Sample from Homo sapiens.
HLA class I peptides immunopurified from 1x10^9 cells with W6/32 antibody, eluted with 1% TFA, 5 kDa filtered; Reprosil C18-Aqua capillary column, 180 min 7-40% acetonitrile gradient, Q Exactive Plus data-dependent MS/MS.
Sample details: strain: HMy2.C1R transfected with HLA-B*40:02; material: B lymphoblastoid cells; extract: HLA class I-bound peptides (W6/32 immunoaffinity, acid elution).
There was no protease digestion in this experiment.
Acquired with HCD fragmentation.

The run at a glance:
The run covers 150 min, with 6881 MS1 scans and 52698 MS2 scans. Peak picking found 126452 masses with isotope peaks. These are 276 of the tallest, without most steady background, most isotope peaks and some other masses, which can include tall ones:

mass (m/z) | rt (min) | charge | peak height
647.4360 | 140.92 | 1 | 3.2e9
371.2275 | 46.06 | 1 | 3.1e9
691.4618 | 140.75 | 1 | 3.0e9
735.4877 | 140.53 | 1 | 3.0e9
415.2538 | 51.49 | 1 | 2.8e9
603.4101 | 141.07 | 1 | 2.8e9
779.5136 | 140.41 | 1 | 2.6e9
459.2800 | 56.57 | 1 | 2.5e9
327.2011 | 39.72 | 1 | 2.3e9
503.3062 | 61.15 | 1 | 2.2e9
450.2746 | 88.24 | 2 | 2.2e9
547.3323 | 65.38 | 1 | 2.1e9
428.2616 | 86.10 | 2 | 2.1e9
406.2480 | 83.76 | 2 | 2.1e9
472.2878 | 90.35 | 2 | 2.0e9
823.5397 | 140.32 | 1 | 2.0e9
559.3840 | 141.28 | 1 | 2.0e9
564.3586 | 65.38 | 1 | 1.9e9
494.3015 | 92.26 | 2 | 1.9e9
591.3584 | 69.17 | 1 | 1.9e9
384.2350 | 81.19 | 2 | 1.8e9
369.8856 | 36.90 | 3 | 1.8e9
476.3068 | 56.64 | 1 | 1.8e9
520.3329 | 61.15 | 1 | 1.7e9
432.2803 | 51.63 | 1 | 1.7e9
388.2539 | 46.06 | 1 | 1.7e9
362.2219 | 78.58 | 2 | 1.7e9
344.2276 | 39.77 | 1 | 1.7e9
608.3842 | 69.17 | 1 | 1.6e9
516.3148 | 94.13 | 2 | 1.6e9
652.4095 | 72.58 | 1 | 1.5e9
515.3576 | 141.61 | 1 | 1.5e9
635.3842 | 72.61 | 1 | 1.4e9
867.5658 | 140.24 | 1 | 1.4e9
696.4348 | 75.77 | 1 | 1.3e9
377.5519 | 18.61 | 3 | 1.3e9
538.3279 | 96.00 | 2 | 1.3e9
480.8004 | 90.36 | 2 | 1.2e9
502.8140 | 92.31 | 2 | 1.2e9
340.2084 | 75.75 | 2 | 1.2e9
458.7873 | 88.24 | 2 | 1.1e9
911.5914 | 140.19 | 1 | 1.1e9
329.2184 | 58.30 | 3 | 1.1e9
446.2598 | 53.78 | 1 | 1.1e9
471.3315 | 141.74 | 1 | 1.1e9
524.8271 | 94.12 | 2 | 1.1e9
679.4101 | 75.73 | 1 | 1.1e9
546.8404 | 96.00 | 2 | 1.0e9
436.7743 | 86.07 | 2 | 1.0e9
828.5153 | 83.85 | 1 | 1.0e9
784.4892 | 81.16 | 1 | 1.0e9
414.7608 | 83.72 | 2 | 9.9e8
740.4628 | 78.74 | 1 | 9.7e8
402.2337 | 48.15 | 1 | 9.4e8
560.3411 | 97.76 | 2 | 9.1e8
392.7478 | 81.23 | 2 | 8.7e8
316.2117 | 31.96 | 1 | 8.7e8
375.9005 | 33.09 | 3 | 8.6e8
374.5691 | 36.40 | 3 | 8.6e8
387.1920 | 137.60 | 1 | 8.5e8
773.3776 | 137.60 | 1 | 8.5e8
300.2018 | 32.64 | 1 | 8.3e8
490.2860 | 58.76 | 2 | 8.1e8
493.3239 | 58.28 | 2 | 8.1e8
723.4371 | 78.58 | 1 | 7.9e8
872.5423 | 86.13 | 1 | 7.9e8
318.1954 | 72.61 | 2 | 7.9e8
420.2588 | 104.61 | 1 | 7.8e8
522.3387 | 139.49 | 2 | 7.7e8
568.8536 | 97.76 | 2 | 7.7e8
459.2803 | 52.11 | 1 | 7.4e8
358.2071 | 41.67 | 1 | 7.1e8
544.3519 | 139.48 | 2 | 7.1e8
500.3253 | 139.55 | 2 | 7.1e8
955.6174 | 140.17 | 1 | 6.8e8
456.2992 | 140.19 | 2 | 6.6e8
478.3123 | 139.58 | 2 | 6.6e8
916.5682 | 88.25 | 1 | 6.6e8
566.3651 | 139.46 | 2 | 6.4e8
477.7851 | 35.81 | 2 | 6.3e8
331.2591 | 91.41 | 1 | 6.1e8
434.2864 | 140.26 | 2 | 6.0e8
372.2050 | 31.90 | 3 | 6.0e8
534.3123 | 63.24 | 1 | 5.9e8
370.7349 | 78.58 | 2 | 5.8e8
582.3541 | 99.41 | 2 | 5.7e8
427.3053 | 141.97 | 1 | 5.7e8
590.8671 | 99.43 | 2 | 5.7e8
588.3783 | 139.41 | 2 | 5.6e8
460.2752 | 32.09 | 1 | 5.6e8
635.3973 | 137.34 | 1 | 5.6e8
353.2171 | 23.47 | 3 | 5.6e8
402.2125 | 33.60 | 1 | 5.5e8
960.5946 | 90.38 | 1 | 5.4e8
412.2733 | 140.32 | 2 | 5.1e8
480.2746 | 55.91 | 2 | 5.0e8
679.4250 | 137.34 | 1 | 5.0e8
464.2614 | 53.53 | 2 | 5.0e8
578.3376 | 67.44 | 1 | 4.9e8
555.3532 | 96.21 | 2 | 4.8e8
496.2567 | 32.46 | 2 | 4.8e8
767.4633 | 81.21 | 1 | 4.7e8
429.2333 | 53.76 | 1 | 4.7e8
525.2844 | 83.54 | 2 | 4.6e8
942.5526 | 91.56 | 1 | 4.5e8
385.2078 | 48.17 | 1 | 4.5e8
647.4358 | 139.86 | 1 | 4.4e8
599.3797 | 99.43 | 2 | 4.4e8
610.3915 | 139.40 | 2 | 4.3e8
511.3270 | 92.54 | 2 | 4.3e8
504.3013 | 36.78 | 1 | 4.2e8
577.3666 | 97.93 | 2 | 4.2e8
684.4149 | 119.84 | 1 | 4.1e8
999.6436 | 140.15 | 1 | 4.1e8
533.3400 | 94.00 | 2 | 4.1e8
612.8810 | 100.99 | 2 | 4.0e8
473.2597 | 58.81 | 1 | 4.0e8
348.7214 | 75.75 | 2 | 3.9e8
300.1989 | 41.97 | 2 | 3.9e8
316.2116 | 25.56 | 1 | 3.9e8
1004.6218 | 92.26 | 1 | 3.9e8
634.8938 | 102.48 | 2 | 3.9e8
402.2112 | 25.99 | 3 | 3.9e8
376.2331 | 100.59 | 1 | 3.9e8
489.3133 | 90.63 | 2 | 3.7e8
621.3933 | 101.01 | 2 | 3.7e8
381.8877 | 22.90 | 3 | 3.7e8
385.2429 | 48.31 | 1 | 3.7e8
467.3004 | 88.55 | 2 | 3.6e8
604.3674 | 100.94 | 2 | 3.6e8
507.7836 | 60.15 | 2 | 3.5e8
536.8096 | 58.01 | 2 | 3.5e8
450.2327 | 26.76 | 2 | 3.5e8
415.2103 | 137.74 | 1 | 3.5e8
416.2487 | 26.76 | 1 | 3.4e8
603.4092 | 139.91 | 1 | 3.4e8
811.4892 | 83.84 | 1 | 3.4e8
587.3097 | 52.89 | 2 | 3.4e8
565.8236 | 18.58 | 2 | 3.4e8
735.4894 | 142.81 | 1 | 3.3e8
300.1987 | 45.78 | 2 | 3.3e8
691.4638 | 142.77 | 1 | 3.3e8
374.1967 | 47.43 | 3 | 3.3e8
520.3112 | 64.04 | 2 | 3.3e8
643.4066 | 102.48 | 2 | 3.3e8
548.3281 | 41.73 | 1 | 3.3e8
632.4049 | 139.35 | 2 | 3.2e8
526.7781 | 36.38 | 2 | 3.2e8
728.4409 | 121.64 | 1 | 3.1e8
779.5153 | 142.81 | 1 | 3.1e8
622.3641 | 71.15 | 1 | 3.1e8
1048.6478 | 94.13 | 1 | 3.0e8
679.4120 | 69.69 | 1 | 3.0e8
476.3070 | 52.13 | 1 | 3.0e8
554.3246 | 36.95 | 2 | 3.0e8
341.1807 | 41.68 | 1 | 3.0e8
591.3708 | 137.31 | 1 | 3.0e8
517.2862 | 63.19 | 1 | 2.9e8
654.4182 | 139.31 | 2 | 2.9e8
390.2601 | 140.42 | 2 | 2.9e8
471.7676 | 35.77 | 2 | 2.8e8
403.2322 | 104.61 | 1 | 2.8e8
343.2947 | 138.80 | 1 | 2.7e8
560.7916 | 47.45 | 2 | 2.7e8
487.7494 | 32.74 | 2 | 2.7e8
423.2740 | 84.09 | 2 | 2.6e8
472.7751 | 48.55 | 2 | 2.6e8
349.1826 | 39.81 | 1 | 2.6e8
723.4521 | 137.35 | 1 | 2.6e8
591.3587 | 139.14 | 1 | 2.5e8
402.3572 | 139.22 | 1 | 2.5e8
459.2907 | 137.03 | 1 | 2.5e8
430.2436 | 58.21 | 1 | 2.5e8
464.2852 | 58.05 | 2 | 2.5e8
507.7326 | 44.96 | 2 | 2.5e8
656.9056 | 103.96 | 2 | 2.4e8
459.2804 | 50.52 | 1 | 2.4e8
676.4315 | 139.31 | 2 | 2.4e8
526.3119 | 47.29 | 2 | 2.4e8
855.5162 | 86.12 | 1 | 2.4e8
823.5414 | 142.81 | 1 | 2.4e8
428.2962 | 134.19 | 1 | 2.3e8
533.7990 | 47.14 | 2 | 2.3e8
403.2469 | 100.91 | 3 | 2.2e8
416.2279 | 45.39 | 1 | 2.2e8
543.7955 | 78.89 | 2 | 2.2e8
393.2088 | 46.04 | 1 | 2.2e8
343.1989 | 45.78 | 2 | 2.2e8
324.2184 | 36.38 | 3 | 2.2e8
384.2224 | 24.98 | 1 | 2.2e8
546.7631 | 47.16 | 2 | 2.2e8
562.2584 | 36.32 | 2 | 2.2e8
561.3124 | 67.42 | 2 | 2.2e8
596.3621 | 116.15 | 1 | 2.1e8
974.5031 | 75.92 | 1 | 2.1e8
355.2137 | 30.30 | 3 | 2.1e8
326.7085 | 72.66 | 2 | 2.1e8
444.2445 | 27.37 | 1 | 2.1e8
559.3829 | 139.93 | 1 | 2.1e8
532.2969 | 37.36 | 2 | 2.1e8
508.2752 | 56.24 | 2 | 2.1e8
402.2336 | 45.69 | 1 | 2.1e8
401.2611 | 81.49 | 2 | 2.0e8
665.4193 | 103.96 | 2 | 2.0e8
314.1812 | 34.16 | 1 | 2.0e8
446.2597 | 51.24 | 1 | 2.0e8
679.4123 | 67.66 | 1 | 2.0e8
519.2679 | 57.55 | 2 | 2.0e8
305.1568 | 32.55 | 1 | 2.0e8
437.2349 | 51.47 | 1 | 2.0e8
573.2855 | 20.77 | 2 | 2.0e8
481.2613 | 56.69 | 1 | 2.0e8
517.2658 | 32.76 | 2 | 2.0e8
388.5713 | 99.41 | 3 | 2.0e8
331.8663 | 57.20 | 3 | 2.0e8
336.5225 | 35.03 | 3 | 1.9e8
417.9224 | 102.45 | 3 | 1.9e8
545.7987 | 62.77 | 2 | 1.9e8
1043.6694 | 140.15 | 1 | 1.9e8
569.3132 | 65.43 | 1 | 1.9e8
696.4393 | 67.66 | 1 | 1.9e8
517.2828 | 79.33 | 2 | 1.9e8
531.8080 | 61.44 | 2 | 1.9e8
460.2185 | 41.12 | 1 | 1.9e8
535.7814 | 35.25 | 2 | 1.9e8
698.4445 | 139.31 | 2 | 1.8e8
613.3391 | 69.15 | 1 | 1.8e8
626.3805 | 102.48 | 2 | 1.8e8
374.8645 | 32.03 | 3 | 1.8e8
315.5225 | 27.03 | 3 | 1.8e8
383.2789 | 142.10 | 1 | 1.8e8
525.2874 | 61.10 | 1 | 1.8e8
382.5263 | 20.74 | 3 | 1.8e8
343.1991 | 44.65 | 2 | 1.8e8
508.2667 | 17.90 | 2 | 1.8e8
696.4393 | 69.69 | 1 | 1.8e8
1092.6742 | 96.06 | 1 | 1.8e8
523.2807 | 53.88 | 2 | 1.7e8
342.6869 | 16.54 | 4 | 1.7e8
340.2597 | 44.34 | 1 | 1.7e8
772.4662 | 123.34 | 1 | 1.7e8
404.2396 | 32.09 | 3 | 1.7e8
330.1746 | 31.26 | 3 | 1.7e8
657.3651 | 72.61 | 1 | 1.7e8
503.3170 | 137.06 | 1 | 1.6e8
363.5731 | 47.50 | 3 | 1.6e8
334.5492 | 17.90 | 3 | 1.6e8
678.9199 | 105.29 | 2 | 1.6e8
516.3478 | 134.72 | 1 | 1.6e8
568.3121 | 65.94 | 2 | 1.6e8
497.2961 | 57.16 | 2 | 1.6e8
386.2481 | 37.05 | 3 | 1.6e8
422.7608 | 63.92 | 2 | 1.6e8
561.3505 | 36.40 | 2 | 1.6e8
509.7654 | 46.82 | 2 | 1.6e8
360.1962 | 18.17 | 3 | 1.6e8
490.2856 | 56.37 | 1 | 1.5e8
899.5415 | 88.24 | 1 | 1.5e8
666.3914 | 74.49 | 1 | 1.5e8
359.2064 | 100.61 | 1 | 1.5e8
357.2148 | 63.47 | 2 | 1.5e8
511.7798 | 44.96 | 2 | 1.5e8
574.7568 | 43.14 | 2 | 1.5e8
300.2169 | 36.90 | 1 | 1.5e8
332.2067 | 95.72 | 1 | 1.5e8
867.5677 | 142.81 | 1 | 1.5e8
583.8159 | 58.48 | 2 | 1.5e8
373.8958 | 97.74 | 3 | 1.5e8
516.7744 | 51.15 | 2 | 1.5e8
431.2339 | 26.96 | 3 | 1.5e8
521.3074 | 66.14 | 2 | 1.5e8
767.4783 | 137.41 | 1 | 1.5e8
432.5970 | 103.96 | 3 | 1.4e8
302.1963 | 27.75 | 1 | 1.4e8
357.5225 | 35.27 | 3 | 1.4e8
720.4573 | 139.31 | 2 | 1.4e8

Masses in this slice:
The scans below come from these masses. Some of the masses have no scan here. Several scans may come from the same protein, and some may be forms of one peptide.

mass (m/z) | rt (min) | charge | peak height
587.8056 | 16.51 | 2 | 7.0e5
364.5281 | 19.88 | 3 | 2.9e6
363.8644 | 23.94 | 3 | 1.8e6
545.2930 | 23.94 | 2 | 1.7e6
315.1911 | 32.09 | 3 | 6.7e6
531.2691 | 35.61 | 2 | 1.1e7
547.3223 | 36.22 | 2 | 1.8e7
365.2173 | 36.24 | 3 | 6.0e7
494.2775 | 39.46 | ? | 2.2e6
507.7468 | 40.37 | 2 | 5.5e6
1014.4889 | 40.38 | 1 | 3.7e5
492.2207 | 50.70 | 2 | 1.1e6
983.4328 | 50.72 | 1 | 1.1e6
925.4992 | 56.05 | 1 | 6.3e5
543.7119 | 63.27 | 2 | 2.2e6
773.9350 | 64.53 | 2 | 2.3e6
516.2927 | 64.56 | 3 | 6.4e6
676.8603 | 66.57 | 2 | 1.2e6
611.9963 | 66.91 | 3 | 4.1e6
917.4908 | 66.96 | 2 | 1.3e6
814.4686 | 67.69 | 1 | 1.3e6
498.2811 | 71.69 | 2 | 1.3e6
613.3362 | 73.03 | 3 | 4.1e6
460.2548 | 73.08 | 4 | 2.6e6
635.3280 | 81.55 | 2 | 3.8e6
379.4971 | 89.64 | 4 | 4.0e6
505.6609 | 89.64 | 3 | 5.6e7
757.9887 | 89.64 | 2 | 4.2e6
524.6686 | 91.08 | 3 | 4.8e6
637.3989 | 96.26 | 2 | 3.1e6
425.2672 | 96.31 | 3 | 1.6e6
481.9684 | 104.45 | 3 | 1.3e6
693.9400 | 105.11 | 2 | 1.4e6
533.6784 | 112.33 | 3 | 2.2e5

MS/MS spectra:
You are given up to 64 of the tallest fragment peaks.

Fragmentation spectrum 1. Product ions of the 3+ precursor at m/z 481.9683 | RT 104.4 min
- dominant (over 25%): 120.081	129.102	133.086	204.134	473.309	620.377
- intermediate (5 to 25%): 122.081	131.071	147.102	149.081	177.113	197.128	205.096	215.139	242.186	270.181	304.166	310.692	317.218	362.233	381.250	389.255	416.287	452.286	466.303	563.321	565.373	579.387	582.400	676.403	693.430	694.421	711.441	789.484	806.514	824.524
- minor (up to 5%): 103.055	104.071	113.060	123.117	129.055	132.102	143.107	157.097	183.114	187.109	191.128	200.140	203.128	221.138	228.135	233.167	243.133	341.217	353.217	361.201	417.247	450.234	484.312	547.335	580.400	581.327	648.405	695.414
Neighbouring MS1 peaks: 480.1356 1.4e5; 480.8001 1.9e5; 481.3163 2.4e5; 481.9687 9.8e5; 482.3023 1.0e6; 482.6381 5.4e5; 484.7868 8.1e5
Ranked matches:
1. EIKILNIFGVIKG (99%)
From: Transferrin receptor protein 1 (TFRC, P02786)
Annotated peaks:
m/z 204.13: y2
m/z 317.22: y3
m/z 416.29: y4
m/z 473.31: y5
m/z 620.38: y6
m/z 310.69: y6²⁺
m/z 243.13: b2
m/z 484.31: b4
m/z 711.44: b6
m/z 824.52: b7
m/z 187.11: y2-NH3
m/z 353.22: b3-H2O
m/z 177.11: b3-H2O²⁺
m/z 466.30: b4-H2O
m/z 579.39: b5-H2O
m/z 693.43: b6-H2O
m/z 806.51: b7-H2O
m/z 215.14: a2
m/z 129.10: internal GV-CO
m/z 157.10: internal GV
m/z 200.14: internal LN-CO
m/z 205.10: internal FG
m/z 228.14: internal LN
m/z 242.19: internal IK
m/z 270.18: internal GVI
m/z 304.17: internal FGV
m/z 341.22: internal ILN
m/z 417.25: internal IFGV
m/z 120.08: imm. F

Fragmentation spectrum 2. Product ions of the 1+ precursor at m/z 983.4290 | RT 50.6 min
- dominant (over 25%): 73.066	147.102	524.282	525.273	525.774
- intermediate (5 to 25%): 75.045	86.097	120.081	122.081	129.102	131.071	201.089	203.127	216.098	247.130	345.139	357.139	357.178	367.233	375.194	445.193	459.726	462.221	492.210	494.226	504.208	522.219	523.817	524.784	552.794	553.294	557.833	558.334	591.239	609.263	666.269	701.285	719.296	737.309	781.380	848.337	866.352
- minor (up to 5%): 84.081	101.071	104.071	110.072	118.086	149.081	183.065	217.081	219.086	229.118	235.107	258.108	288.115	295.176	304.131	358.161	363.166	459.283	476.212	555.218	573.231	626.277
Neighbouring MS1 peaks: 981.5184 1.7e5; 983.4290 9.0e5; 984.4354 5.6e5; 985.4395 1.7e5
Ranked matches:
1. AESSFSQEV (99%)
From: Nucleoprotein TPR (TPR, P12270)
Annotated peaks:
m/z 118.09: y1
m/z 247.13: y2
m/z 375.19: y3
m/z 462.22: y4
m/z 201.09: b2
m/z 288.12: b3
m/z 522.22: b5
m/z 609.26: b6
m/z 737.31: b7
m/z 866.35: b8
m/z 229.12: y2-H2O
m/z 357.18: y3-H2O
m/z 445.19: y4-NH3
m/z 357.14: b4-H2O
m/z 504.21: b5-H2O
m/z 591.24: b6-H2O
m/z 719.30: b7-H2O
m/z 848.34: b8-H2O
m/z 494.23: a5
m/z 101.07: imm. Q
m/z 120.08: imm. F

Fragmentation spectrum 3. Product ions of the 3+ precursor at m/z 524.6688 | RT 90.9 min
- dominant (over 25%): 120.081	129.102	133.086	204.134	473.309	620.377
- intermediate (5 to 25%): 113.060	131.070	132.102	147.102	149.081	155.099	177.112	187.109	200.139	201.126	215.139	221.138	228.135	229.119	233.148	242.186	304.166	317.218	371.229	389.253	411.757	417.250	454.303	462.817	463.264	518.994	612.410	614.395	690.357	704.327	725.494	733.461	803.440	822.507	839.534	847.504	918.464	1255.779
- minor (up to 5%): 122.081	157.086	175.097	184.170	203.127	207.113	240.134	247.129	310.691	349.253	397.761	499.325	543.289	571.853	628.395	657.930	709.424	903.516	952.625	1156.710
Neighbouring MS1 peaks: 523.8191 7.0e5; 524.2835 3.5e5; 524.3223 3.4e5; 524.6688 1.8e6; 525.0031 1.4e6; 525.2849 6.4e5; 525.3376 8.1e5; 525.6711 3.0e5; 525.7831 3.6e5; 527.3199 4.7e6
Against scan 1, the neutral mass is about 128.10 Da heavier. Recurring here: that scan's y2, y3, y5, y6 and y6²⁺. Moved by the same mass: that scan's b2 to 371.23 (b3 here), b4 to 612.41 (b5 here), b6 to 839.53 (b7 here), b7 to 952.63 (b8 here).
Ranked matches:
1. KEIKILNIFGVIKG (99%)
From: Transferrin receptor protein 1 (TFRC, P02786)
Annotated peaks:
m/z 204.13: y2
m/z 317.22: y3
m/z 473.31: y5
m/z 620.38: y6
m/z 310.69: y6²⁺
m/z 733.46: y7
m/z 847.50: y8
m/z 657.93: y12²⁺
m/z 371.23: b3
m/z 499.33: b4
m/z 612.41: b5
m/z 725.49: b6
m/z 839.53: b7
m/z 952.63: b8
m/z 1156.71: b10
m/z 1255.78: b11
m/z 628.40: b11²⁺
m/z 187.11: y2-NH3
m/z 240.13: b2-H2O
m/z 177.11: b3-H2O²⁺
m/z 822.51: b7-NH3
m/z 411.76: b7-NH3²⁺
m/z 518.99: prec-NH3³⁺
m/z 304.17: internal FGV
m/z 417.25: internal IFGV
m/z 454.30: internal ILNI
m/z 120.08: imm. F

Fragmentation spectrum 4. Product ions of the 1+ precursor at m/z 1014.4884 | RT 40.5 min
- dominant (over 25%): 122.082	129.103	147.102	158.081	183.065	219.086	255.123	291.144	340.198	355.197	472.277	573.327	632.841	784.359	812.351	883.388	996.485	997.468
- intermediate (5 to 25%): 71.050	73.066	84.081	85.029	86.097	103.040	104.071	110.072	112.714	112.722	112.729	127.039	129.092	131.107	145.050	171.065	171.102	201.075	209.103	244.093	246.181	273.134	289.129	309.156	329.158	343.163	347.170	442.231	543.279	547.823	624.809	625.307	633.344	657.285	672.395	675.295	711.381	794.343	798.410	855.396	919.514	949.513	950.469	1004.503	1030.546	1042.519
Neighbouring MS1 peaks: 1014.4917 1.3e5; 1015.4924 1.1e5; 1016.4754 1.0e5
Ranked matches:
1. SESGSNLHAL (99%)
From: Rho GTPase-activating protein 11A (ARHGAP11A, Q6P4F7)
Annotated peaks:
m/z 340.20: y3
m/z 711.38: y7
m/z 798.41: y8
m/z 675.30: b7
m/z 812.35: b8
m/z 883.39: b9
m/z 657.29: b7-H2O
m/z 794.34: b8-H2O
m/z 784.36: a8
m/z 855.40: a9
m/z 996.49: prec-H2O
m/z 997.47: prec-NH3
m/z 86.10: imm. L/I
m/z 110.07: imm. H

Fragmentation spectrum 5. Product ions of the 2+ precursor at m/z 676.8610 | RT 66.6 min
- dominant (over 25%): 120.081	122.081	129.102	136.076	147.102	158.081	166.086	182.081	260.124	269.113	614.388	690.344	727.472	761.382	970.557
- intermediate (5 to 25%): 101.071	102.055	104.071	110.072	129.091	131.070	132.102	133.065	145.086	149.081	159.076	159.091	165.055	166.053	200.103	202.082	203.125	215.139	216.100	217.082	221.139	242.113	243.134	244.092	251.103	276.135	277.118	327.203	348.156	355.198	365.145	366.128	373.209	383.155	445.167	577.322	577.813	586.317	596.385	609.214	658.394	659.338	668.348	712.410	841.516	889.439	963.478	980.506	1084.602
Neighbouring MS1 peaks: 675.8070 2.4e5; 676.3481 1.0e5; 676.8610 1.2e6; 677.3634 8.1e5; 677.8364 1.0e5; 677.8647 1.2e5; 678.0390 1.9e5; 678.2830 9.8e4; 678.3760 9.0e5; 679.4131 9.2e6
Ranked matches:
1. TGTIKLLNENSY (90%)
From: Transferrin receptor protein 1 (TFRC, P02786)
Annotated peaks:
m/z 182.08: y1
m/z 269.11: y2
m/z 383.16: y3
m/z 980.51: y8
m/z 159.08: b2
m/z 260.12: b3
m/z 373.21: b4
m/z 614.39: b6
m/z 727.47: b7
m/z 841.52: b8
m/z 970.56: b9
m/z 1084.60: b10
m/z 586.32: b11²⁺
m/z 251.10: y2-H2O
m/z 365.15: y3-H2O
m/z 366.13: y3-NH3
m/z 609.21: y5-NH3
m/z 963.48: y8-NH3
m/z 242.11: b3-H2O
m/z 355.20: b4-H2O
m/z 668.35: prec-NH3²⁺
m/z 202.08: internal NS
m/z 215.14: internal TI
m/z 216.10: internal NE-CO
m/z 244.09: internal NE
m/z 445.17: internal NENS
m/z 102.06: imm. E
m/z 136.08: imm. Y

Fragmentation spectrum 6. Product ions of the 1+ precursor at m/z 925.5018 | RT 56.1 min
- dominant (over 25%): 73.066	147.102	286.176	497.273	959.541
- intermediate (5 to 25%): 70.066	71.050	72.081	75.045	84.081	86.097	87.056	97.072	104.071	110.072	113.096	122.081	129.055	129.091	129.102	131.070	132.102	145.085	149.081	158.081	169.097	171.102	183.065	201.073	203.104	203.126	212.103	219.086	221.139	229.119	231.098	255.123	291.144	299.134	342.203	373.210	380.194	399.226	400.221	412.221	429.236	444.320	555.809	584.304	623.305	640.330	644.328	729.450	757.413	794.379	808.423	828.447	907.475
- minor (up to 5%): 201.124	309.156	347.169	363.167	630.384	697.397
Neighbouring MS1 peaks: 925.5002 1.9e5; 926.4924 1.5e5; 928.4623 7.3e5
Ranked matches:
1. VEISPNPAV (98%)
From: Disintegrin and metalloproteinase domain-containing protein 15 (ADAM15, Q13444)
Annotated peaks:
m/z 286.18: y3
m/z 400.22: y4
m/z 497.27: y5
m/z 584.30: y6
m/z 697.40: y7
m/z 229.12: b2
m/z 342.20: b3
m/z 429.24: b4
m/z 640.33: b6
m/z 808.42: b8
m/z 623.31: b6-NH3
m/z 201.12: a2
m/z 299.13: internal SPN
m/z 309.16: internal PNP
m/z 380.19: internal PNPA
m/z 412.22: internal ISPN
m/z 70.07: imm. P
m/z 72.08: imm. V
m/z 86.10: imm. L/I
m/z 87.06: imm. N

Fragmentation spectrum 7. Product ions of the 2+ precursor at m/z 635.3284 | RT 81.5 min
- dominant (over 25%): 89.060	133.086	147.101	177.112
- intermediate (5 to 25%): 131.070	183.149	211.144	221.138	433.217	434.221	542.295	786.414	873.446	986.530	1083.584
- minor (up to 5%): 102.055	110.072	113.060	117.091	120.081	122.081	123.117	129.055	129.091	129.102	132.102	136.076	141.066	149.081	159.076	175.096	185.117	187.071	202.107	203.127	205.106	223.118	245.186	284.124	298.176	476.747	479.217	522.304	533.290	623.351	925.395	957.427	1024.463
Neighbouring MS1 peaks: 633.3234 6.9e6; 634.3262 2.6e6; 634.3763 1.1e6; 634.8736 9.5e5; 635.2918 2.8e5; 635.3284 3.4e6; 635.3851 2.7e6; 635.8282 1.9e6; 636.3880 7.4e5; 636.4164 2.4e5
Ranked matches:
1. GEPLSYTRFSL (99%)
From: Transferrin receptor protein 1 (TFRC, P02786)
Annotated peaks:
m/z 132.10: y1
m/z 522.30: y4
m/z 623.35: y5
m/z 786.41: y6
m/z 873.45: y7
m/z 986.53: y8
m/z 1083.58: y9
m/z 542.30: y9²⁺
m/z 187.07: b2
m/z 284.12: b3
m/z 533.29: y9-H2O²⁺
m/z 159.08: a2
m/z 102.06: imm. E
m/z 120.08: imm. F
m/z 136.08: imm. Y

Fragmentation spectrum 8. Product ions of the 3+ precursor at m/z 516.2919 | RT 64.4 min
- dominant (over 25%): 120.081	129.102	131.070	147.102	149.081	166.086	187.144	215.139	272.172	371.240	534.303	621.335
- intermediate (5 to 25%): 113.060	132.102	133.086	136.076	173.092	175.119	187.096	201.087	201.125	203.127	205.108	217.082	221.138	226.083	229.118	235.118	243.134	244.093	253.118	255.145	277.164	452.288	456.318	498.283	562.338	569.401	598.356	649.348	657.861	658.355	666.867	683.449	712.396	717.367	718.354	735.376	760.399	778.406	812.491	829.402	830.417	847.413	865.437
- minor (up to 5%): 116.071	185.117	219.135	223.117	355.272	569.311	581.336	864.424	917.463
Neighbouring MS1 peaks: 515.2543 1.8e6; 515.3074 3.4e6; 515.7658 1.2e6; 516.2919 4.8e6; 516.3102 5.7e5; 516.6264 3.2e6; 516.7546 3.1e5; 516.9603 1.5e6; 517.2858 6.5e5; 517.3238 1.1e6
Ranked matches:
1. TIKLLNENSYVPR (99%)
From: Transferrin receptor protein 1 (TFRC, P02786)
Annotated peaks:
m/z 175.12: y1
m/z 272.17: y2
m/z 371.24: y3
m/z 534.30: y4
m/z 621.34: y5
m/z 735.38: y6
m/z 864.42: y7
m/z 666.87: y11²⁺
m/z 215.14: b2
m/z 456.32: b4
m/z 569.40: b5
m/z 683.45: b6
m/z 812.49: b7
m/z 255.15: y2-NH3
m/z 717.37: y6-H2O
m/z 718.35: y6-NH3
m/z 657.86: y11-H2O²⁺
m/z 658.36: y11-NH3²⁺
m/z 498.28: b9-H2O²⁺
m/z 187.14: a2
m/z 226.08: internal NE-H2O
m/z 244.09: internal NE
m/z 355.27: internal IKL
m/z 136.08: imm. Y

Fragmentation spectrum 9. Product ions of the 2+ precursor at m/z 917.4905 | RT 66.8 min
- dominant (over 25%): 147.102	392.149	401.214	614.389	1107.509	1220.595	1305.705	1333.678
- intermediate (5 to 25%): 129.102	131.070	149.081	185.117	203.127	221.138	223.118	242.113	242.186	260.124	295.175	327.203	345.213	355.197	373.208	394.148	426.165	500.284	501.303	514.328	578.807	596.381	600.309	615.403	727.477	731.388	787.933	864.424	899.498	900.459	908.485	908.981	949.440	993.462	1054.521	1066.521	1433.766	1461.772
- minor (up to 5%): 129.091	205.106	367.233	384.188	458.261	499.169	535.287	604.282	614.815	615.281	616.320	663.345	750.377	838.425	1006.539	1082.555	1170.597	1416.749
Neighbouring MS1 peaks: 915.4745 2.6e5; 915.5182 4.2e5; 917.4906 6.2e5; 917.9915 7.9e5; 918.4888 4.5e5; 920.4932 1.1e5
Relative to scan 5, the neutral mass is about 481.26 Da heavier. Shared peaks include scan 5's b3, b4, b6 and b7. Moved by the same mass: that scan's y1 to 663.35 (y5 here), y2 to 750.38 (y6 here), y3 to 864.42 (y7 here), y8 to 1461.77 (y12 here).
Ranked matches:
1. TGTIKLLNENSYVPRE (99%)
From: Transferrin receptor protein 1 (TFRC, P02786)
Annotated peaks:
m/z 401.21: y3
m/z 500.28: y4
m/z 663.35: y5
m/z 750.38: y6
m/z 864.42: y7
m/z 993.46: y8
m/z 1107.51: y9
m/z 1220.60: y10
m/z 1333.68: y11
m/z 1461.77: y12
m/z 731.39: y12²⁺
m/z 787.93: y13²⁺
m/z 260.12: b3
m/z 373.21: b4
m/z 501.30: b5
m/z 614.39: b6
m/z 727.48: b7
m/z 1433.77: b13
m/z 384.19: y3-NH3
m/z 242.11: b3-H2O
m/z 355.20: b4-H2O
m/z 596.38: b6-H2O
m/z 1416.75: b13-NH3
m/z 345.21: a4
m/z 908.49: prec-H2O²⁺
m/z 908.98: prec-NH3²⁺
m/z 242.19: internal IK

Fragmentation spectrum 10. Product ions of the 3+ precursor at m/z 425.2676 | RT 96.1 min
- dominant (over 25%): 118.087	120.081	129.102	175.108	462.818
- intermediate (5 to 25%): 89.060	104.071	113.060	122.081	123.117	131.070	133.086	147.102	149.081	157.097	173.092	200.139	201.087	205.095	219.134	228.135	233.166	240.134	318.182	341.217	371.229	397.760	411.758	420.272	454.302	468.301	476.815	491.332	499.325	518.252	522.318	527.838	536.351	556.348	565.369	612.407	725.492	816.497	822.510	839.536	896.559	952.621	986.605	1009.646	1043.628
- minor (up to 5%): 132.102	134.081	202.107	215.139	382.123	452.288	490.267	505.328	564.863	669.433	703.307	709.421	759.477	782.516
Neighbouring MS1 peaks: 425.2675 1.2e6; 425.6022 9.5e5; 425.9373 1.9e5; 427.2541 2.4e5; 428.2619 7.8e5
Compared with scan 3, the neutral mass is about 298.20 Da lighter. Recurring here: that scan's b3, b4, b5, b6, b7 and b8. Shifted by that mass: scan 3's y5 to 175.11 (y2 here).
Ranked matches:
1. KEIKILNIFGV (99%)
From: Transferrin receptor protein 1 (TFRC, P02786)
Annotated peaks:
m/z 118.09: y1
m/z 175.11: y2
m/z 452.29: y8²⁺
m/z 371.23: b3
m/z 499.33: b4
m/z 612.41: b5
m/z 725.49: b6
m/z 839.54: b7
m/z 420.27: b7²⁺
m/z 952.62: b8
m/z 476.82: b8²⁺
m/z 157.10: y2-H2O
m/z 240.13: b2-H2O
m/z 822.51: b7-NH3
m/z 411.76: b7-NH3²⁺
m/z 468.30: b8-NH3²⁺
m/z 200.14: internal LN-CO
m/z 228.14: internal LN
m/z 318.18: internal IFG
m/z 341.22: internal ILN
m/z 454.30: internal ILNI
m/z 120.08: imm. F

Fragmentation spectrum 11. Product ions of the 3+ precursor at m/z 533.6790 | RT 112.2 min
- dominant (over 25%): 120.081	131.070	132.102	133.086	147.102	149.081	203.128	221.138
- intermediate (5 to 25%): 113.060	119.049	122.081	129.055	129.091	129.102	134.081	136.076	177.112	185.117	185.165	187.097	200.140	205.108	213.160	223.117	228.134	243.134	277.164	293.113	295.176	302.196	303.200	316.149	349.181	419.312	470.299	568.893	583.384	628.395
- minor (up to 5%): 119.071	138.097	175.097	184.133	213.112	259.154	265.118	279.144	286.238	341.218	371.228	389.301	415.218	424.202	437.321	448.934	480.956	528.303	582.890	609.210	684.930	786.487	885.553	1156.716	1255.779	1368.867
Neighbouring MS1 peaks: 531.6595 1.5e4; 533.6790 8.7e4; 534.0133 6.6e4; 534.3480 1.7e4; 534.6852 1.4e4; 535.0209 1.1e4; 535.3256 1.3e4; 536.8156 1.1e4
Ranked matches:
1. VLKEIKILNIFGVI (90%)
From: Transferrin receptor protein 1 (TFRC, P02786)
Annotated peaks:
m/z 132.10: y1
m/z 213.16: b2
m/z 470.30: b4
m/z 583.38: b5
m/z 582.89: b10²⁺
m/z 1368.87: b12
m/z 684.93: b12²⁺
m/z 185.17: a2
m/z 120.08: imm. F

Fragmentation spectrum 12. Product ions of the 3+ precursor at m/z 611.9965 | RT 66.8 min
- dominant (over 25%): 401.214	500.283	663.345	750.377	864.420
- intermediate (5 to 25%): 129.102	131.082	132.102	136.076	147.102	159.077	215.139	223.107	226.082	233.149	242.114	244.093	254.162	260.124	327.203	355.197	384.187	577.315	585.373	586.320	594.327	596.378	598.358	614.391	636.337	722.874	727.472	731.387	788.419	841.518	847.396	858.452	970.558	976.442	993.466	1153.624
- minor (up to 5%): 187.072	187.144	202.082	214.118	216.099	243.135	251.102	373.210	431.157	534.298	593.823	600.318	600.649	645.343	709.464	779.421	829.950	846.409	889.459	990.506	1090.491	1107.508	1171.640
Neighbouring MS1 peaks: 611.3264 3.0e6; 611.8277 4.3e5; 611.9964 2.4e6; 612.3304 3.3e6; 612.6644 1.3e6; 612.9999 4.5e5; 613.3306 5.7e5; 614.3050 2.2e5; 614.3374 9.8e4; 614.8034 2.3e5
The same neutral mass as scan 9, in a different charge state and at about the same time. Shared peaks include scan 9's y3, y4, y5, y6, y7, y8, y9 and y12²⁺.
Ranked matches:
1. TGTIKLLNENSYVPRE (99%)
From: Transferrin receptor protein 1 (TFRC, P02786)
Annotated peaks:
m/z 401.21: y3
m/z 500.28: y4
m/z 663.35: y5
m/z 750.38: y6
m/z 864.42: y7
m/z 993.47: y8
m/z 1107.51: y9
m/z 731.39: y12²⁺
m/z 159.08: b2
m/z 260.12: b3
m/z 373.21: b4
m/z 614.39: b6
m/z 727.47: b7
m/z 841.52: b8
m/z 970.56: b9
m/z 1171.64: b11
m/z 586.32: b11²⁺
m/z 384.19: y3-NH3
m/z 645.34: y5-H2O
m/z 846.41: y7-H2O
m/z 847.40: y7-NH3
m/z 976.44: y8-NH3
m/z 1090.49: y9-NH3
m/z 722.87: y12-NH3²⁺
m/z 779.42: y13-NH3²⁺
m/z 829.95: y14-NH3²⁺
m/z 858.45: y15-NH3²⁺
m/z 242.11: b3-H2O
m/z 355.20: b4-H2O
m/z 596.38: b6-H2O
m/z 709.46: b7-H2O
m/z 534.30: b10-NH3²⁺
m/z 1153.62: b11-H2O
m/z 577.32: b11-H2O²⁺
m/z 131.08: a2
m/z 187.14: internal TI-CO
m/z 202.08: internal NS
m/z 215.14: internal TI
m/z 216.10: internal NE-CO
m/z 223.11: internal SY-CO
m/z 226.08: internal NE-H2O
m/z 244.09: internal NE
m/z 251.10: internal SY
m/z 254.16: internal PR
m/z 136.08: imm. Y

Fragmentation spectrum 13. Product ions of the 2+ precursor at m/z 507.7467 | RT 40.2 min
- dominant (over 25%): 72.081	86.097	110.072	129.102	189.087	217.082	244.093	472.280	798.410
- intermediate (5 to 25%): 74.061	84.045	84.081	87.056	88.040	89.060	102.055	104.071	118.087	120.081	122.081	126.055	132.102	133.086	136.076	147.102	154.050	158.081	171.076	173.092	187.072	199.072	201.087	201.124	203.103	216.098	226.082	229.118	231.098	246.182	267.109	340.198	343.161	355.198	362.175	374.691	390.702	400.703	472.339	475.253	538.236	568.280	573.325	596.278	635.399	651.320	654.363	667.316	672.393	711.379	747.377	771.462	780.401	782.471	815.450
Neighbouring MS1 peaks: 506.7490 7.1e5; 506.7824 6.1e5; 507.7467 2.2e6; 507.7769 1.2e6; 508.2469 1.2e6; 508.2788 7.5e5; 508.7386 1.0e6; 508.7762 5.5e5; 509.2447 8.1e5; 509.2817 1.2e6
Same neutral mass as scan 4, at another charge and at about the same time. Recurring here: scan 4's y3, y7 and y8.
Ranked matches:
1. SESGSNLHAL (99%)
From: Rho GTPase-activating protein 11A (ARHGAP11A, Q6P4F7)
Annotated peaks:
m/z 132.10: y1
m/z 340.20: y3
m/z 654.36: y6
m/z 711.38: y7
m/z 798.41: y8
m/z 217.08: b2
m/z 780.40: y8-H2O
m/z 390.70: y8-H2O²⁺
m/z 199.07: b2-H2O
m/z 189.09: a2
m/z 84.05: imm. E-H2O
m/z 86.10: imm. L/I
m/z 87.06: imm. N
m/z 102.06: imm. E
m/z 110.07: imm. H

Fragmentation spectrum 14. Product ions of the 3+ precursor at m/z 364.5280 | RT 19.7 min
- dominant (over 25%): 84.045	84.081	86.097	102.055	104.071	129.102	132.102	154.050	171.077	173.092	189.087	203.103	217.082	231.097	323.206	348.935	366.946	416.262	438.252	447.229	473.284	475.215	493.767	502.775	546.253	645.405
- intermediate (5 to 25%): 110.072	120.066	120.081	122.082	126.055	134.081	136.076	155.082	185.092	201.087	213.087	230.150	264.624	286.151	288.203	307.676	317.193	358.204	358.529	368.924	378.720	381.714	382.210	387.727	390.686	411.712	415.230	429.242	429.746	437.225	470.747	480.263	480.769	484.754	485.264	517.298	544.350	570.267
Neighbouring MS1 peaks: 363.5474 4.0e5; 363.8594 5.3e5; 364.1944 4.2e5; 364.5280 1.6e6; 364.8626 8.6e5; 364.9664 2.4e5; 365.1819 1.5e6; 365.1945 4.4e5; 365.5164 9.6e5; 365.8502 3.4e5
Ranked matches:
1. SETETKQRL (99%)
From: Nucleoprotein TPR (TPR, P12270)
Annotated peaks:
m/z 132.10: y1
m/z 288.20: y2
m/z 416.26: y3
m/z 645.41: y5
m/z 323.21: y5²⁺
m/z 387.73: y6²⁺
m/z 438.25: y7²⁺
m/z 502.78: y8²⁺
m/z 217.08: b2
m/z 378.72: y6-H2O²⁺
m/z 429.24: y7-H2O²⁺
m/z 493.77: y8-H2O²⁺
m/z 189.09: a2
m/z 84.05: imm. E-H2O
m/z 84.08: imm. K-NH3
m/z 86.10: imm. L/I
m/z 102.06: imm. E
m/z 429.75: y7-H2O²⁺ iso1

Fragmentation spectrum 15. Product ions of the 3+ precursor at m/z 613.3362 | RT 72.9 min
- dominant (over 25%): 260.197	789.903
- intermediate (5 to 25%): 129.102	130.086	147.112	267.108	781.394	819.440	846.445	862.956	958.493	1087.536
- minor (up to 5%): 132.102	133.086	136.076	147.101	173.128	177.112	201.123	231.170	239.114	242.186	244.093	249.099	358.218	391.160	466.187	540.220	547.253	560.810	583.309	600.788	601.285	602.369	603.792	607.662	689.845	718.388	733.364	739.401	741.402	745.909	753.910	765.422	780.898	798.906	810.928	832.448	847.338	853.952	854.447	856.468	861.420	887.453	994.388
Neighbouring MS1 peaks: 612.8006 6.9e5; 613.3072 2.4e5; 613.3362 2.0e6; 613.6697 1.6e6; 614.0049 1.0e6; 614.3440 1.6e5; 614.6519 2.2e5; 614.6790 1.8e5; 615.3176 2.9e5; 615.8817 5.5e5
Ranked matches:
1. LSFVRDLNQYRADIK (99%)
From: Transferrin receptor protein 1 (TFRC, P02786)
Annotated peaks:
m/z 147.11: y1
m/z 260.20: y2
m/z 765.42: y6
m/z 560.81: y9²⁺
m/z 745.91: y12²⁺
m/z 819.44: y13²⁺
m/z 862.96: y14²⁺
m/z 201.12: b2
m/z 718.39: b6
m/z 789.90: b13²⁺
m/z 846.45: b14²⁺
m/z 129.10: y1-H2O
m/z 130.09: y1-NH3
m/z 242.19: y2-H2O
m/z 810.93: y13-NH3²⁺
m/z 853.95: y14-H2O²⁺
m/z 854.45: y14-NH3²⁺
m/z 780.90: b13-H2O²⁺
m/z 781.39: b13-NH3²⁺
m/z 173.13: a2
m/z 607.66: prec-NH3³⁺
m/z 136.08: imm. Y

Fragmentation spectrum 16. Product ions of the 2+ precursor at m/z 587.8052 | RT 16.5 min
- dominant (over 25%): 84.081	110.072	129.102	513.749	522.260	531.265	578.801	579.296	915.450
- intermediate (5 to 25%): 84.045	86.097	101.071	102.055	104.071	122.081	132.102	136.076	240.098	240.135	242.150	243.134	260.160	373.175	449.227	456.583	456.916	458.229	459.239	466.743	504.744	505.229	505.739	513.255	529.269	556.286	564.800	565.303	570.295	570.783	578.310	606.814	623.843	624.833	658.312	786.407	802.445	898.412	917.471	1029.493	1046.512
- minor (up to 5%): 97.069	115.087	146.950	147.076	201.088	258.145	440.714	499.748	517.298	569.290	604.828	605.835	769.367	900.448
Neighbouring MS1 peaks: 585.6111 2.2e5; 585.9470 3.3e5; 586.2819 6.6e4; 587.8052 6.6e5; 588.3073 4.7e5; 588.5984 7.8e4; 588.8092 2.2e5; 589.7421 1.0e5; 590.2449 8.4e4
Ranked matches:
1. KEDREKEQL (99%)
From: Transcription initiation factor TFIID subunit 7 (TAF7, Q15545)
Annotated peaks:
m/z 132.10: y1
m/z 260.16: y2
m/z 517.30: y4
m/z 802.45: y6
m/z 917.47: y7
m/z 459.24: y7²⁺
m/z 1046.51: y8
m/z 258.15: b2
m/z 373.18: b3
m/z 529.27: b4
m/z 658.31: b5
m/z 786.41: b6
m/z 915.45: b7
m/z 458.23: b7²⁺
m/z 522.26: b8²⁺
m/z 242.15: y2-H2O
m/z 243.13: y2-NH3
m/z 900.45: y7-NH3
m/z 1029.49: y8-NH3
m/z 240.14: b2-H2O
m/z 898.41: b7-NH3
m/z 449.23: b7-H2O²⁺
m/z 513.26: b8-H2O²⁺
m/z 513.75: b8-NH3²⁺
m/z 578.80: prec-H2O²⁺
m/z 579.30: prec-NH3²⁺
m/z 84.05: imm. E-H2O
m/z 84.08: imm. K-NH3
m/z 86.10: imm. L/I
m/z 101.07: imm. Q
m/z 102.06: imm. E

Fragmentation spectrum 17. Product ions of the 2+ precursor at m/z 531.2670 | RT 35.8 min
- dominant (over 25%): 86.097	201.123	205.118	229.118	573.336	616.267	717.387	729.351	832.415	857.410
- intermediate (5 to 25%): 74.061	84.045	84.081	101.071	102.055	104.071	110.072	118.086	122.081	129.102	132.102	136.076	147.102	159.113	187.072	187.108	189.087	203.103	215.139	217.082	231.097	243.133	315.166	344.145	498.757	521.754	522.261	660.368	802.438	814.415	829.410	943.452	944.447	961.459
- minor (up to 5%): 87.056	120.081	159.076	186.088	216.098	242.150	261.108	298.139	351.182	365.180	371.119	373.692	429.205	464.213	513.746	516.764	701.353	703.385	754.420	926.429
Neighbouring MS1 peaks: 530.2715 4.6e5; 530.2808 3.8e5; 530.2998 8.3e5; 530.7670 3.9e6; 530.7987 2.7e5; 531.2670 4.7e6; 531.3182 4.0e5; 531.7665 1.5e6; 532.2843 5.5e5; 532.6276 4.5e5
Ranked matches:
1. NERSEIQSV (98%)
From: tRNA (32-2'-O)-methyltransferase regulator THADA (THADA, Q6YHU6)
Annotated peaks:
m/z 118.09: y1
m/z 205.12: y2
m/z 616.27: b5
m/z 729.35: b6
m/z 365.18: b6²⁺
m/z 857.41: b7
m/z 429.21: b7²⁺
m/z 944.45: b8
m/z 187.11: y2-H2O
m/z 315.17: y3-H2O
m/z 926.43: b8-H2O
m/z 464.21: b8-NH3²⁺
m/z 87.06: a1
m/z 216.10: a2
m/z 701.35: a6
m/z 522.26: prec-H2O²⁺
m/z 84.05: imm. E-H2O
m/z 86.10: imm. L/I
m/z 101.07: imm. Q
m/z 102.06: imm. E
Likely also present: VEDGSPRTSL, charge 2, m/z 530.77; its peaks: y1 132.10, b2 229.12, b3 344.15, y5 573.34, y6 660.37, y7 717.39, y8 832.42, y9 961.46

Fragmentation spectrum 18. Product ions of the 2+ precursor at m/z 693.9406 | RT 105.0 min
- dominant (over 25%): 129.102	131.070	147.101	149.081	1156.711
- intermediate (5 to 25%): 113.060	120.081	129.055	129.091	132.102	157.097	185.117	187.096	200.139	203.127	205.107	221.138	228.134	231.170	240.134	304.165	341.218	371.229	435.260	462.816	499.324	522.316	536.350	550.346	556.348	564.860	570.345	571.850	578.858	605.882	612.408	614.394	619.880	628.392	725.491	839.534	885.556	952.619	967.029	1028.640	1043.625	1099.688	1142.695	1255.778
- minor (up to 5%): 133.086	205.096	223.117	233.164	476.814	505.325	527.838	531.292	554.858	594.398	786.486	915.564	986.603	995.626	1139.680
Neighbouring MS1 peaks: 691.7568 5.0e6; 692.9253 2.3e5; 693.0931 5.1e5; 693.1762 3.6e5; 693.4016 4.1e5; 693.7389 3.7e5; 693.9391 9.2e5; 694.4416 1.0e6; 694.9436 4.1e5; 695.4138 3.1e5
Relative to scan 10, this peptide measures about 113.09 Da heavier. Recurring here: scan 10's b3, b4, b5, b6, b7, b8 and b8²⁺. Moved by the same mass: scan 10's y1 to 231.17 (y2 here).
Ranked matches:
1. KEIKILNIFGVI (99%)
From: Transferrin receptor protein 1 (TFRC, P02786)
Annotated peaks:
m/z 132.10: y1
m/z 231.17: y2
m/z 435.26: y4
m/z 371.23: b3
m/z 499.32: b4
m/z 612.41: b5
m/z 725.49: b6
m/z 839.53: b7
m/z 952.62: b8
m/z 476.81: b8²⁺
m/z 1099.69: b9
m/z 550.35: b9²⁺
m/z 1156.71: b10
m/z 578.86: b10²⁺
m/z 1255.78: b11
m/z 628.39: b11²⁺
m/z 240.13: b2-H2O
m/z 594.40: b5-H2O
m/z 1139.68: b10-NH3
m/z 570.35: b10-NH3²⁺
m/z 619.88: b11-NH3²⁺
m/z 304.17: internal FGV
m/z 341.22: internal ILN
m/z 120.08: imm. F

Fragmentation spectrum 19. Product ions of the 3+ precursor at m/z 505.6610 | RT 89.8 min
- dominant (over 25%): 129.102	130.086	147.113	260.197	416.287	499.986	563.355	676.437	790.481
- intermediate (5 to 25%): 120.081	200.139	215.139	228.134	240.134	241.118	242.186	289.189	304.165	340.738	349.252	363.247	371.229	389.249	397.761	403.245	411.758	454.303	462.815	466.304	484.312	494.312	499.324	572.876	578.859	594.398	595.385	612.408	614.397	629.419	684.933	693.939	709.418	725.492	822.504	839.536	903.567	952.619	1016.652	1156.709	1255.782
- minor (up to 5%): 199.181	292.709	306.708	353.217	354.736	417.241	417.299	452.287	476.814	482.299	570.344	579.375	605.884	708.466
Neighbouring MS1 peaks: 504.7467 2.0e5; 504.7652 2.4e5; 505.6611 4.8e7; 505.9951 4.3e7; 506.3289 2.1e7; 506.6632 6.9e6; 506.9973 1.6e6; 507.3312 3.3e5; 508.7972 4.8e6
Against scan 3, the neutral mass is about 57.02 Da lighter. The peaks in common include scan 3's b3, b4, b5, b6, b7, b8, b10 and b11. Moved by the same mass: scan 3's y2 to 147.11 (y1 here), y3 to 260.20 (y2 here), y5 to 416.29 (y4 here), y6 to 563.36 (y5 here), y7 to 676.44 (y6 here).
Ranked matches:
1. KEIKILNIFGVIK (99%)
From: Transferrin receptor protein 1 (TFRC, P02786)
Annotated peaks:
m/z 147.11: y1
m/z 260.20: y2
m/z 416.29: y4
m/z 563.36: y5
m/z 676.44: y6
m/z 790.48: y7
m/z 903.57: y8
m/z 452.29: y8²⁺
m/z 1016.65: y9
m/z 572.88: y10²⁺
m/z 629.42: y11²⁺
m/z 693.94: y12²⁺
m/z 371.23: b3
m/z 499.32: b4
m/z 612.41: b5
m/z 306.71: b5²⁺
m/z 725.49: b6
m/z 363.25: b6²⁺
m/z 839.54: b7
m/z 952.62: b8
m/z 476.81: b8²⁺
m/z 1156.71: b10
m/z 578.86: b10²⁺
m/z 1255.78: b11
m/z 684.93: b12²⁺
m/z 129.10: y1-H2O
m/z 130.09: y1-NH3
m/z 242.19: y2-H2O
m/z 240.13: b2-H2O
m/z 241.12: b2-NH3
m/z 353.22: b3-H2O
m/z 482.30: b4-NH3
m/z 594.40: b5-H2O
m/z 595.39: b5-NH3
m/z 708.47: b6-NH3
m/z 354.74: b6-NH3²⁺
m/z 822.50: b7-NH3
m/z 411.76: b7-NH3²⁺
m/z 570.34: b10-NH3²⁺
m/z 499.99: prec-NH3³⁺
m/z 200.14: internal LN-CO
m/z 228.13: internal LN
m/z 304.17: internal FGV
m/z 454.30: internal ILNI
m/z 484.31: internal EIKI
m/z 120.08: imm. F

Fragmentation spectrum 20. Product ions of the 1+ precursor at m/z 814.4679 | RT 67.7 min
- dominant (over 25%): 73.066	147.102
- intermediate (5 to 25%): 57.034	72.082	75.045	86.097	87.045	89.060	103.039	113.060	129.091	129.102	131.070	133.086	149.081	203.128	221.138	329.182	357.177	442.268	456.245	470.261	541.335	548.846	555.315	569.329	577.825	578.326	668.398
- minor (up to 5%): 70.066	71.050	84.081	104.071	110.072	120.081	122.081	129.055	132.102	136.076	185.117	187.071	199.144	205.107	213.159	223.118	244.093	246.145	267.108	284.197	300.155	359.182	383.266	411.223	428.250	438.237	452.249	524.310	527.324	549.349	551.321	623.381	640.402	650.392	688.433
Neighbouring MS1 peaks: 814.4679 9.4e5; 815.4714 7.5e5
Ranked matches:
1. GEGIIVVGA (60%)
2. LDAGLVVQ (35%)
More than one peptide fits the precursor and some of the fragments.
From: Zinc finger protein 787 (ZNF787, Q6DD87), if the peptide is right
Annotated peaks for the first candidate:
m/z 246.15: y3
m/z 187.07: b2
m/z 244.09: b3
m/z 357.18: b4
m/z 470.26: b5
m/z 569.33: b6
m/z 668.40: b7
m/z 452.25: b5-H2O
m/z 551.32: b6-H2O
m/z 650.39: b7-H2O
m/z 329.18: a4
m/z 442.27: a5
m/z 541.34: a6
m/z 640.40: a7
m/z 72.08: imm. V
m/z 86.10: imm. L/I

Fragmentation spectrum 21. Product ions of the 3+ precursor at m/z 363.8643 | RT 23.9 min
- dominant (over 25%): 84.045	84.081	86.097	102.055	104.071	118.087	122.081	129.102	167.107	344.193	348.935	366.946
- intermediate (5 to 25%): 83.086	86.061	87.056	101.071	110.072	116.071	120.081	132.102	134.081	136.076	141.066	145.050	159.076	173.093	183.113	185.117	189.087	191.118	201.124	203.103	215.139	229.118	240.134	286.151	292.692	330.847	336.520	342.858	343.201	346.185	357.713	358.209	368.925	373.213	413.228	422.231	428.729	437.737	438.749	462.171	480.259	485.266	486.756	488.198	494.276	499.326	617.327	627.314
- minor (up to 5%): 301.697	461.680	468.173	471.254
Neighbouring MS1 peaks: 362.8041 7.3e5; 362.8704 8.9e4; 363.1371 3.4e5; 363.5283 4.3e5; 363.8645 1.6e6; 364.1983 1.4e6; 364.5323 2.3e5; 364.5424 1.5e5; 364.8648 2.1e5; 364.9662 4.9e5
Ranked matches:
1. KEKQVTEEV (90%)
From: Nucleoprotein TPR (TPR, P12270)
Annotated peaks:
m/z 118.09: y1
m/z 357.71: b6²⁺
m/z 422.23: b7²⁺
m/z 486.76: b8²⁺
m/z 229.12: y2-H2O
m/z 240.13: b2-H2O
m/z 413.23: b7-H2O²⁺
m/z 84.05: imm. E-H2O
m/z 84.08: imm. K-NH3
m/z 101.07: imm. Q
m/z 102.06: imm. E

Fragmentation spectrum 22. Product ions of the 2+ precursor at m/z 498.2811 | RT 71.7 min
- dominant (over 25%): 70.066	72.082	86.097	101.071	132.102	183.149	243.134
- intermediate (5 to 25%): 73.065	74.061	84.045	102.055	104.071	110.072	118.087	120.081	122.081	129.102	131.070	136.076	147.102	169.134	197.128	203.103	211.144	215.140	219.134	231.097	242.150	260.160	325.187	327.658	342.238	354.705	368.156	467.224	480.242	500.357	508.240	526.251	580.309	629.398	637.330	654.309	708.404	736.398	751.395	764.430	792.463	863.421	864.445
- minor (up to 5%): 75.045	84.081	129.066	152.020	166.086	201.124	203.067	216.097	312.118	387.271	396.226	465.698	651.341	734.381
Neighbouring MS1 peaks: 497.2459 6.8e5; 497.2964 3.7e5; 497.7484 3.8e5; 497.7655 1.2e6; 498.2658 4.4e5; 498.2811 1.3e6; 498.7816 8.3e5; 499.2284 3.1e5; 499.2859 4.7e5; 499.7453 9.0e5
Ranked matches:
1. TEHVLGVQL (99%)
From: Transmembrane protein 231 (TMEM231, Q9H6L2)
Annotated peaks:
m/z 132.10: y1
m/z 260.16: y2
m/z 231.10: b2
m/z 368.16: b3
m/z 467.22: b4
m/z 580.31: b5
m/z 637.33: b6
m/z 736.40: b7
m/z 242.15: y2-H2O
m/z 243.13: y2-NH3
m/z 74.06: a1
m/z 203.10: a2
m/z 708.40: a7
m/z 72.08: imm. V
m/z 84.05: imm. E-H2O
m/z 86.10: imm. L/I
m/z 101.07: imm. Q
m/z 102.06: imm. E
m/z 110.07: imm. H
Likely also present: SDYEIVRL, charge 2, m/z 497.76; its peaks: b2 203.07, y3 387.27, y4 500.36, y5 629.40, y6 792.46, b7 863.42

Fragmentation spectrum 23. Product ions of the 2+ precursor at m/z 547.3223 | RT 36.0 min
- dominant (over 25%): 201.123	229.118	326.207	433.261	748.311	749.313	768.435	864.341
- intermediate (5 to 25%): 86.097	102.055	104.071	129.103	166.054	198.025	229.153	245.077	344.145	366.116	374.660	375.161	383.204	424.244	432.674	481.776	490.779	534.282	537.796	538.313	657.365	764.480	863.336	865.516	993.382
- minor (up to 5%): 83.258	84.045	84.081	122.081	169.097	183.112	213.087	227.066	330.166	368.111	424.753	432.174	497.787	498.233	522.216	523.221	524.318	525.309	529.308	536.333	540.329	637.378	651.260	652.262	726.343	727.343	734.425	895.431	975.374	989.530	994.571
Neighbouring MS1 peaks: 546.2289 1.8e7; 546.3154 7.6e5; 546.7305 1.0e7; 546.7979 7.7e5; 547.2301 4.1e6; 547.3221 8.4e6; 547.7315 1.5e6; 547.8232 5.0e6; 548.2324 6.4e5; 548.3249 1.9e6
Ranked matches:
1. VETPRGKPPL (99%)
From: Heme oxygenase 1 (HMOX1, P09601)
Annotated peaks:
m/z 229.15: y2
m/z 326.21: y3
m/z 764.48: y7
m/z 865.52: y8
m/z 433.26: y8²⁺
m/z 994.57: y9
m/z 497.79: y9²⁺
m/z 229.12: b2
m/z 330.17: b3
m/z 768.44: b7
m/z 481.78: b9²⁺
m/z 424.75: y8-NH3²⁺
m/z 424.24: b8-H2O²⁺
m/z 201.12: a2
m/z 538.31: prec-H2O²⁺
m/z 536.33: internal PRGKP
m/z 84.05: imm. E-H2O
m/z 84.08: imm. K-NH3
m/z 86.10: imm. L/I
m/z 102.06: imm. E

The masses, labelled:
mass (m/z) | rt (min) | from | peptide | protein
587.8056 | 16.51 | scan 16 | KEDREKEQL | TAF7
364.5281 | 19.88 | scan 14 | SETETKQRL | TPR
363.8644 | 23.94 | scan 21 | KEKQVTEEV | TPR
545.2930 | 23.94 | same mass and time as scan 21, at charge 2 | KEKQVTEEV | TPR
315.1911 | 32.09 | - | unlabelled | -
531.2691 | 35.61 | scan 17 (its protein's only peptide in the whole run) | NERSEIQSV | THADA (rests on one peptide)
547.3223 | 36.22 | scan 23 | VETPRGKPPL | HMOX1
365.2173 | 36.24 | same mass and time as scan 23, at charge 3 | VETPRGKPPL | HMOX1
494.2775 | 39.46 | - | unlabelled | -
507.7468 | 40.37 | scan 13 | SESGSNLHAL | ARHGAP11A
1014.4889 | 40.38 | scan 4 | SESGSNLHAL | ARHGAP11A
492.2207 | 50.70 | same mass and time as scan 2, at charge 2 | AESSFSQEV | TPR
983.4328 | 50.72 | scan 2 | AESSFSQEV | TPR
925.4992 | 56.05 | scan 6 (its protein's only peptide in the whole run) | VEISPNPAV | ADAM15 (rests on one peptide)
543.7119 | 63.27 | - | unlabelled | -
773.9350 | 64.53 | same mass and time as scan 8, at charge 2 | TIKLLNENSYVPR | TFRC
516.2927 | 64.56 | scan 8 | TIKLLNENSYVPR | TFRC
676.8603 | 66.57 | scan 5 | TGTIKLLNENSY | TFRC
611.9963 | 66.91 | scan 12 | TGTIKLLNENSYVPRE | TFRC
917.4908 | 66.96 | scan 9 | TGTIKLLNENSYVPRE | TFRC
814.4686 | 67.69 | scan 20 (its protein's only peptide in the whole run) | GEGIIVVGA (uncertain) | ZNF787, if the peptide is right (rests on one peptide)
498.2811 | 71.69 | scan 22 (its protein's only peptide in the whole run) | TEHVLGVQL | TMEM231 (rests on one peptide)
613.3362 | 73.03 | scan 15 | LSFVRDLNQYRADIK | TFRC
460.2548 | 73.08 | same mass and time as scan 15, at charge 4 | LSFVRDLNQYRADIK | TFRC
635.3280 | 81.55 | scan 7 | GEPLSYTRFSL | TFRC
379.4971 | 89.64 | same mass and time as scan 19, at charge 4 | KEIKILNIFGVIK | TFRC
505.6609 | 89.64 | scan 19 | KEIKILNIFGVIK | TFRC
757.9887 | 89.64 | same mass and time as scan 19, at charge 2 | KEIKILNIFGVIK | TFRC
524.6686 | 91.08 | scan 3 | KEIKILNIFGVIKG | TFRC
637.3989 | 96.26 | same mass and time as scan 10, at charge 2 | KEIKILNIFGV | TFRC
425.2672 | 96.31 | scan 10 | KEIKILNIFGV | TFRC
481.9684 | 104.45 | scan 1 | EIKILNIFGVIKG | TFRC
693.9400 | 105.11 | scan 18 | KEIKILNIFGVI | TFRC
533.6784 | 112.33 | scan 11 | VLKEIKILNIFGVI | TFRC

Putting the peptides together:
- Scans 1, 3, 5, 7, 8, 9, 10, 11, 12, 15, 18 and 19: 11 peptides of Transferrin receptor protein 1 (TFRC, P02786). These scans cover residues 15-25, 141-156, 380-395 and 619-633 of its 760 residues.
- Scans 2, 14 and 21: 3 peptides of Nucleoprotein TPR (TPR, P12270). These scans cover residues 829-837, 978-986 and 2045-2053 of its 2363 residues.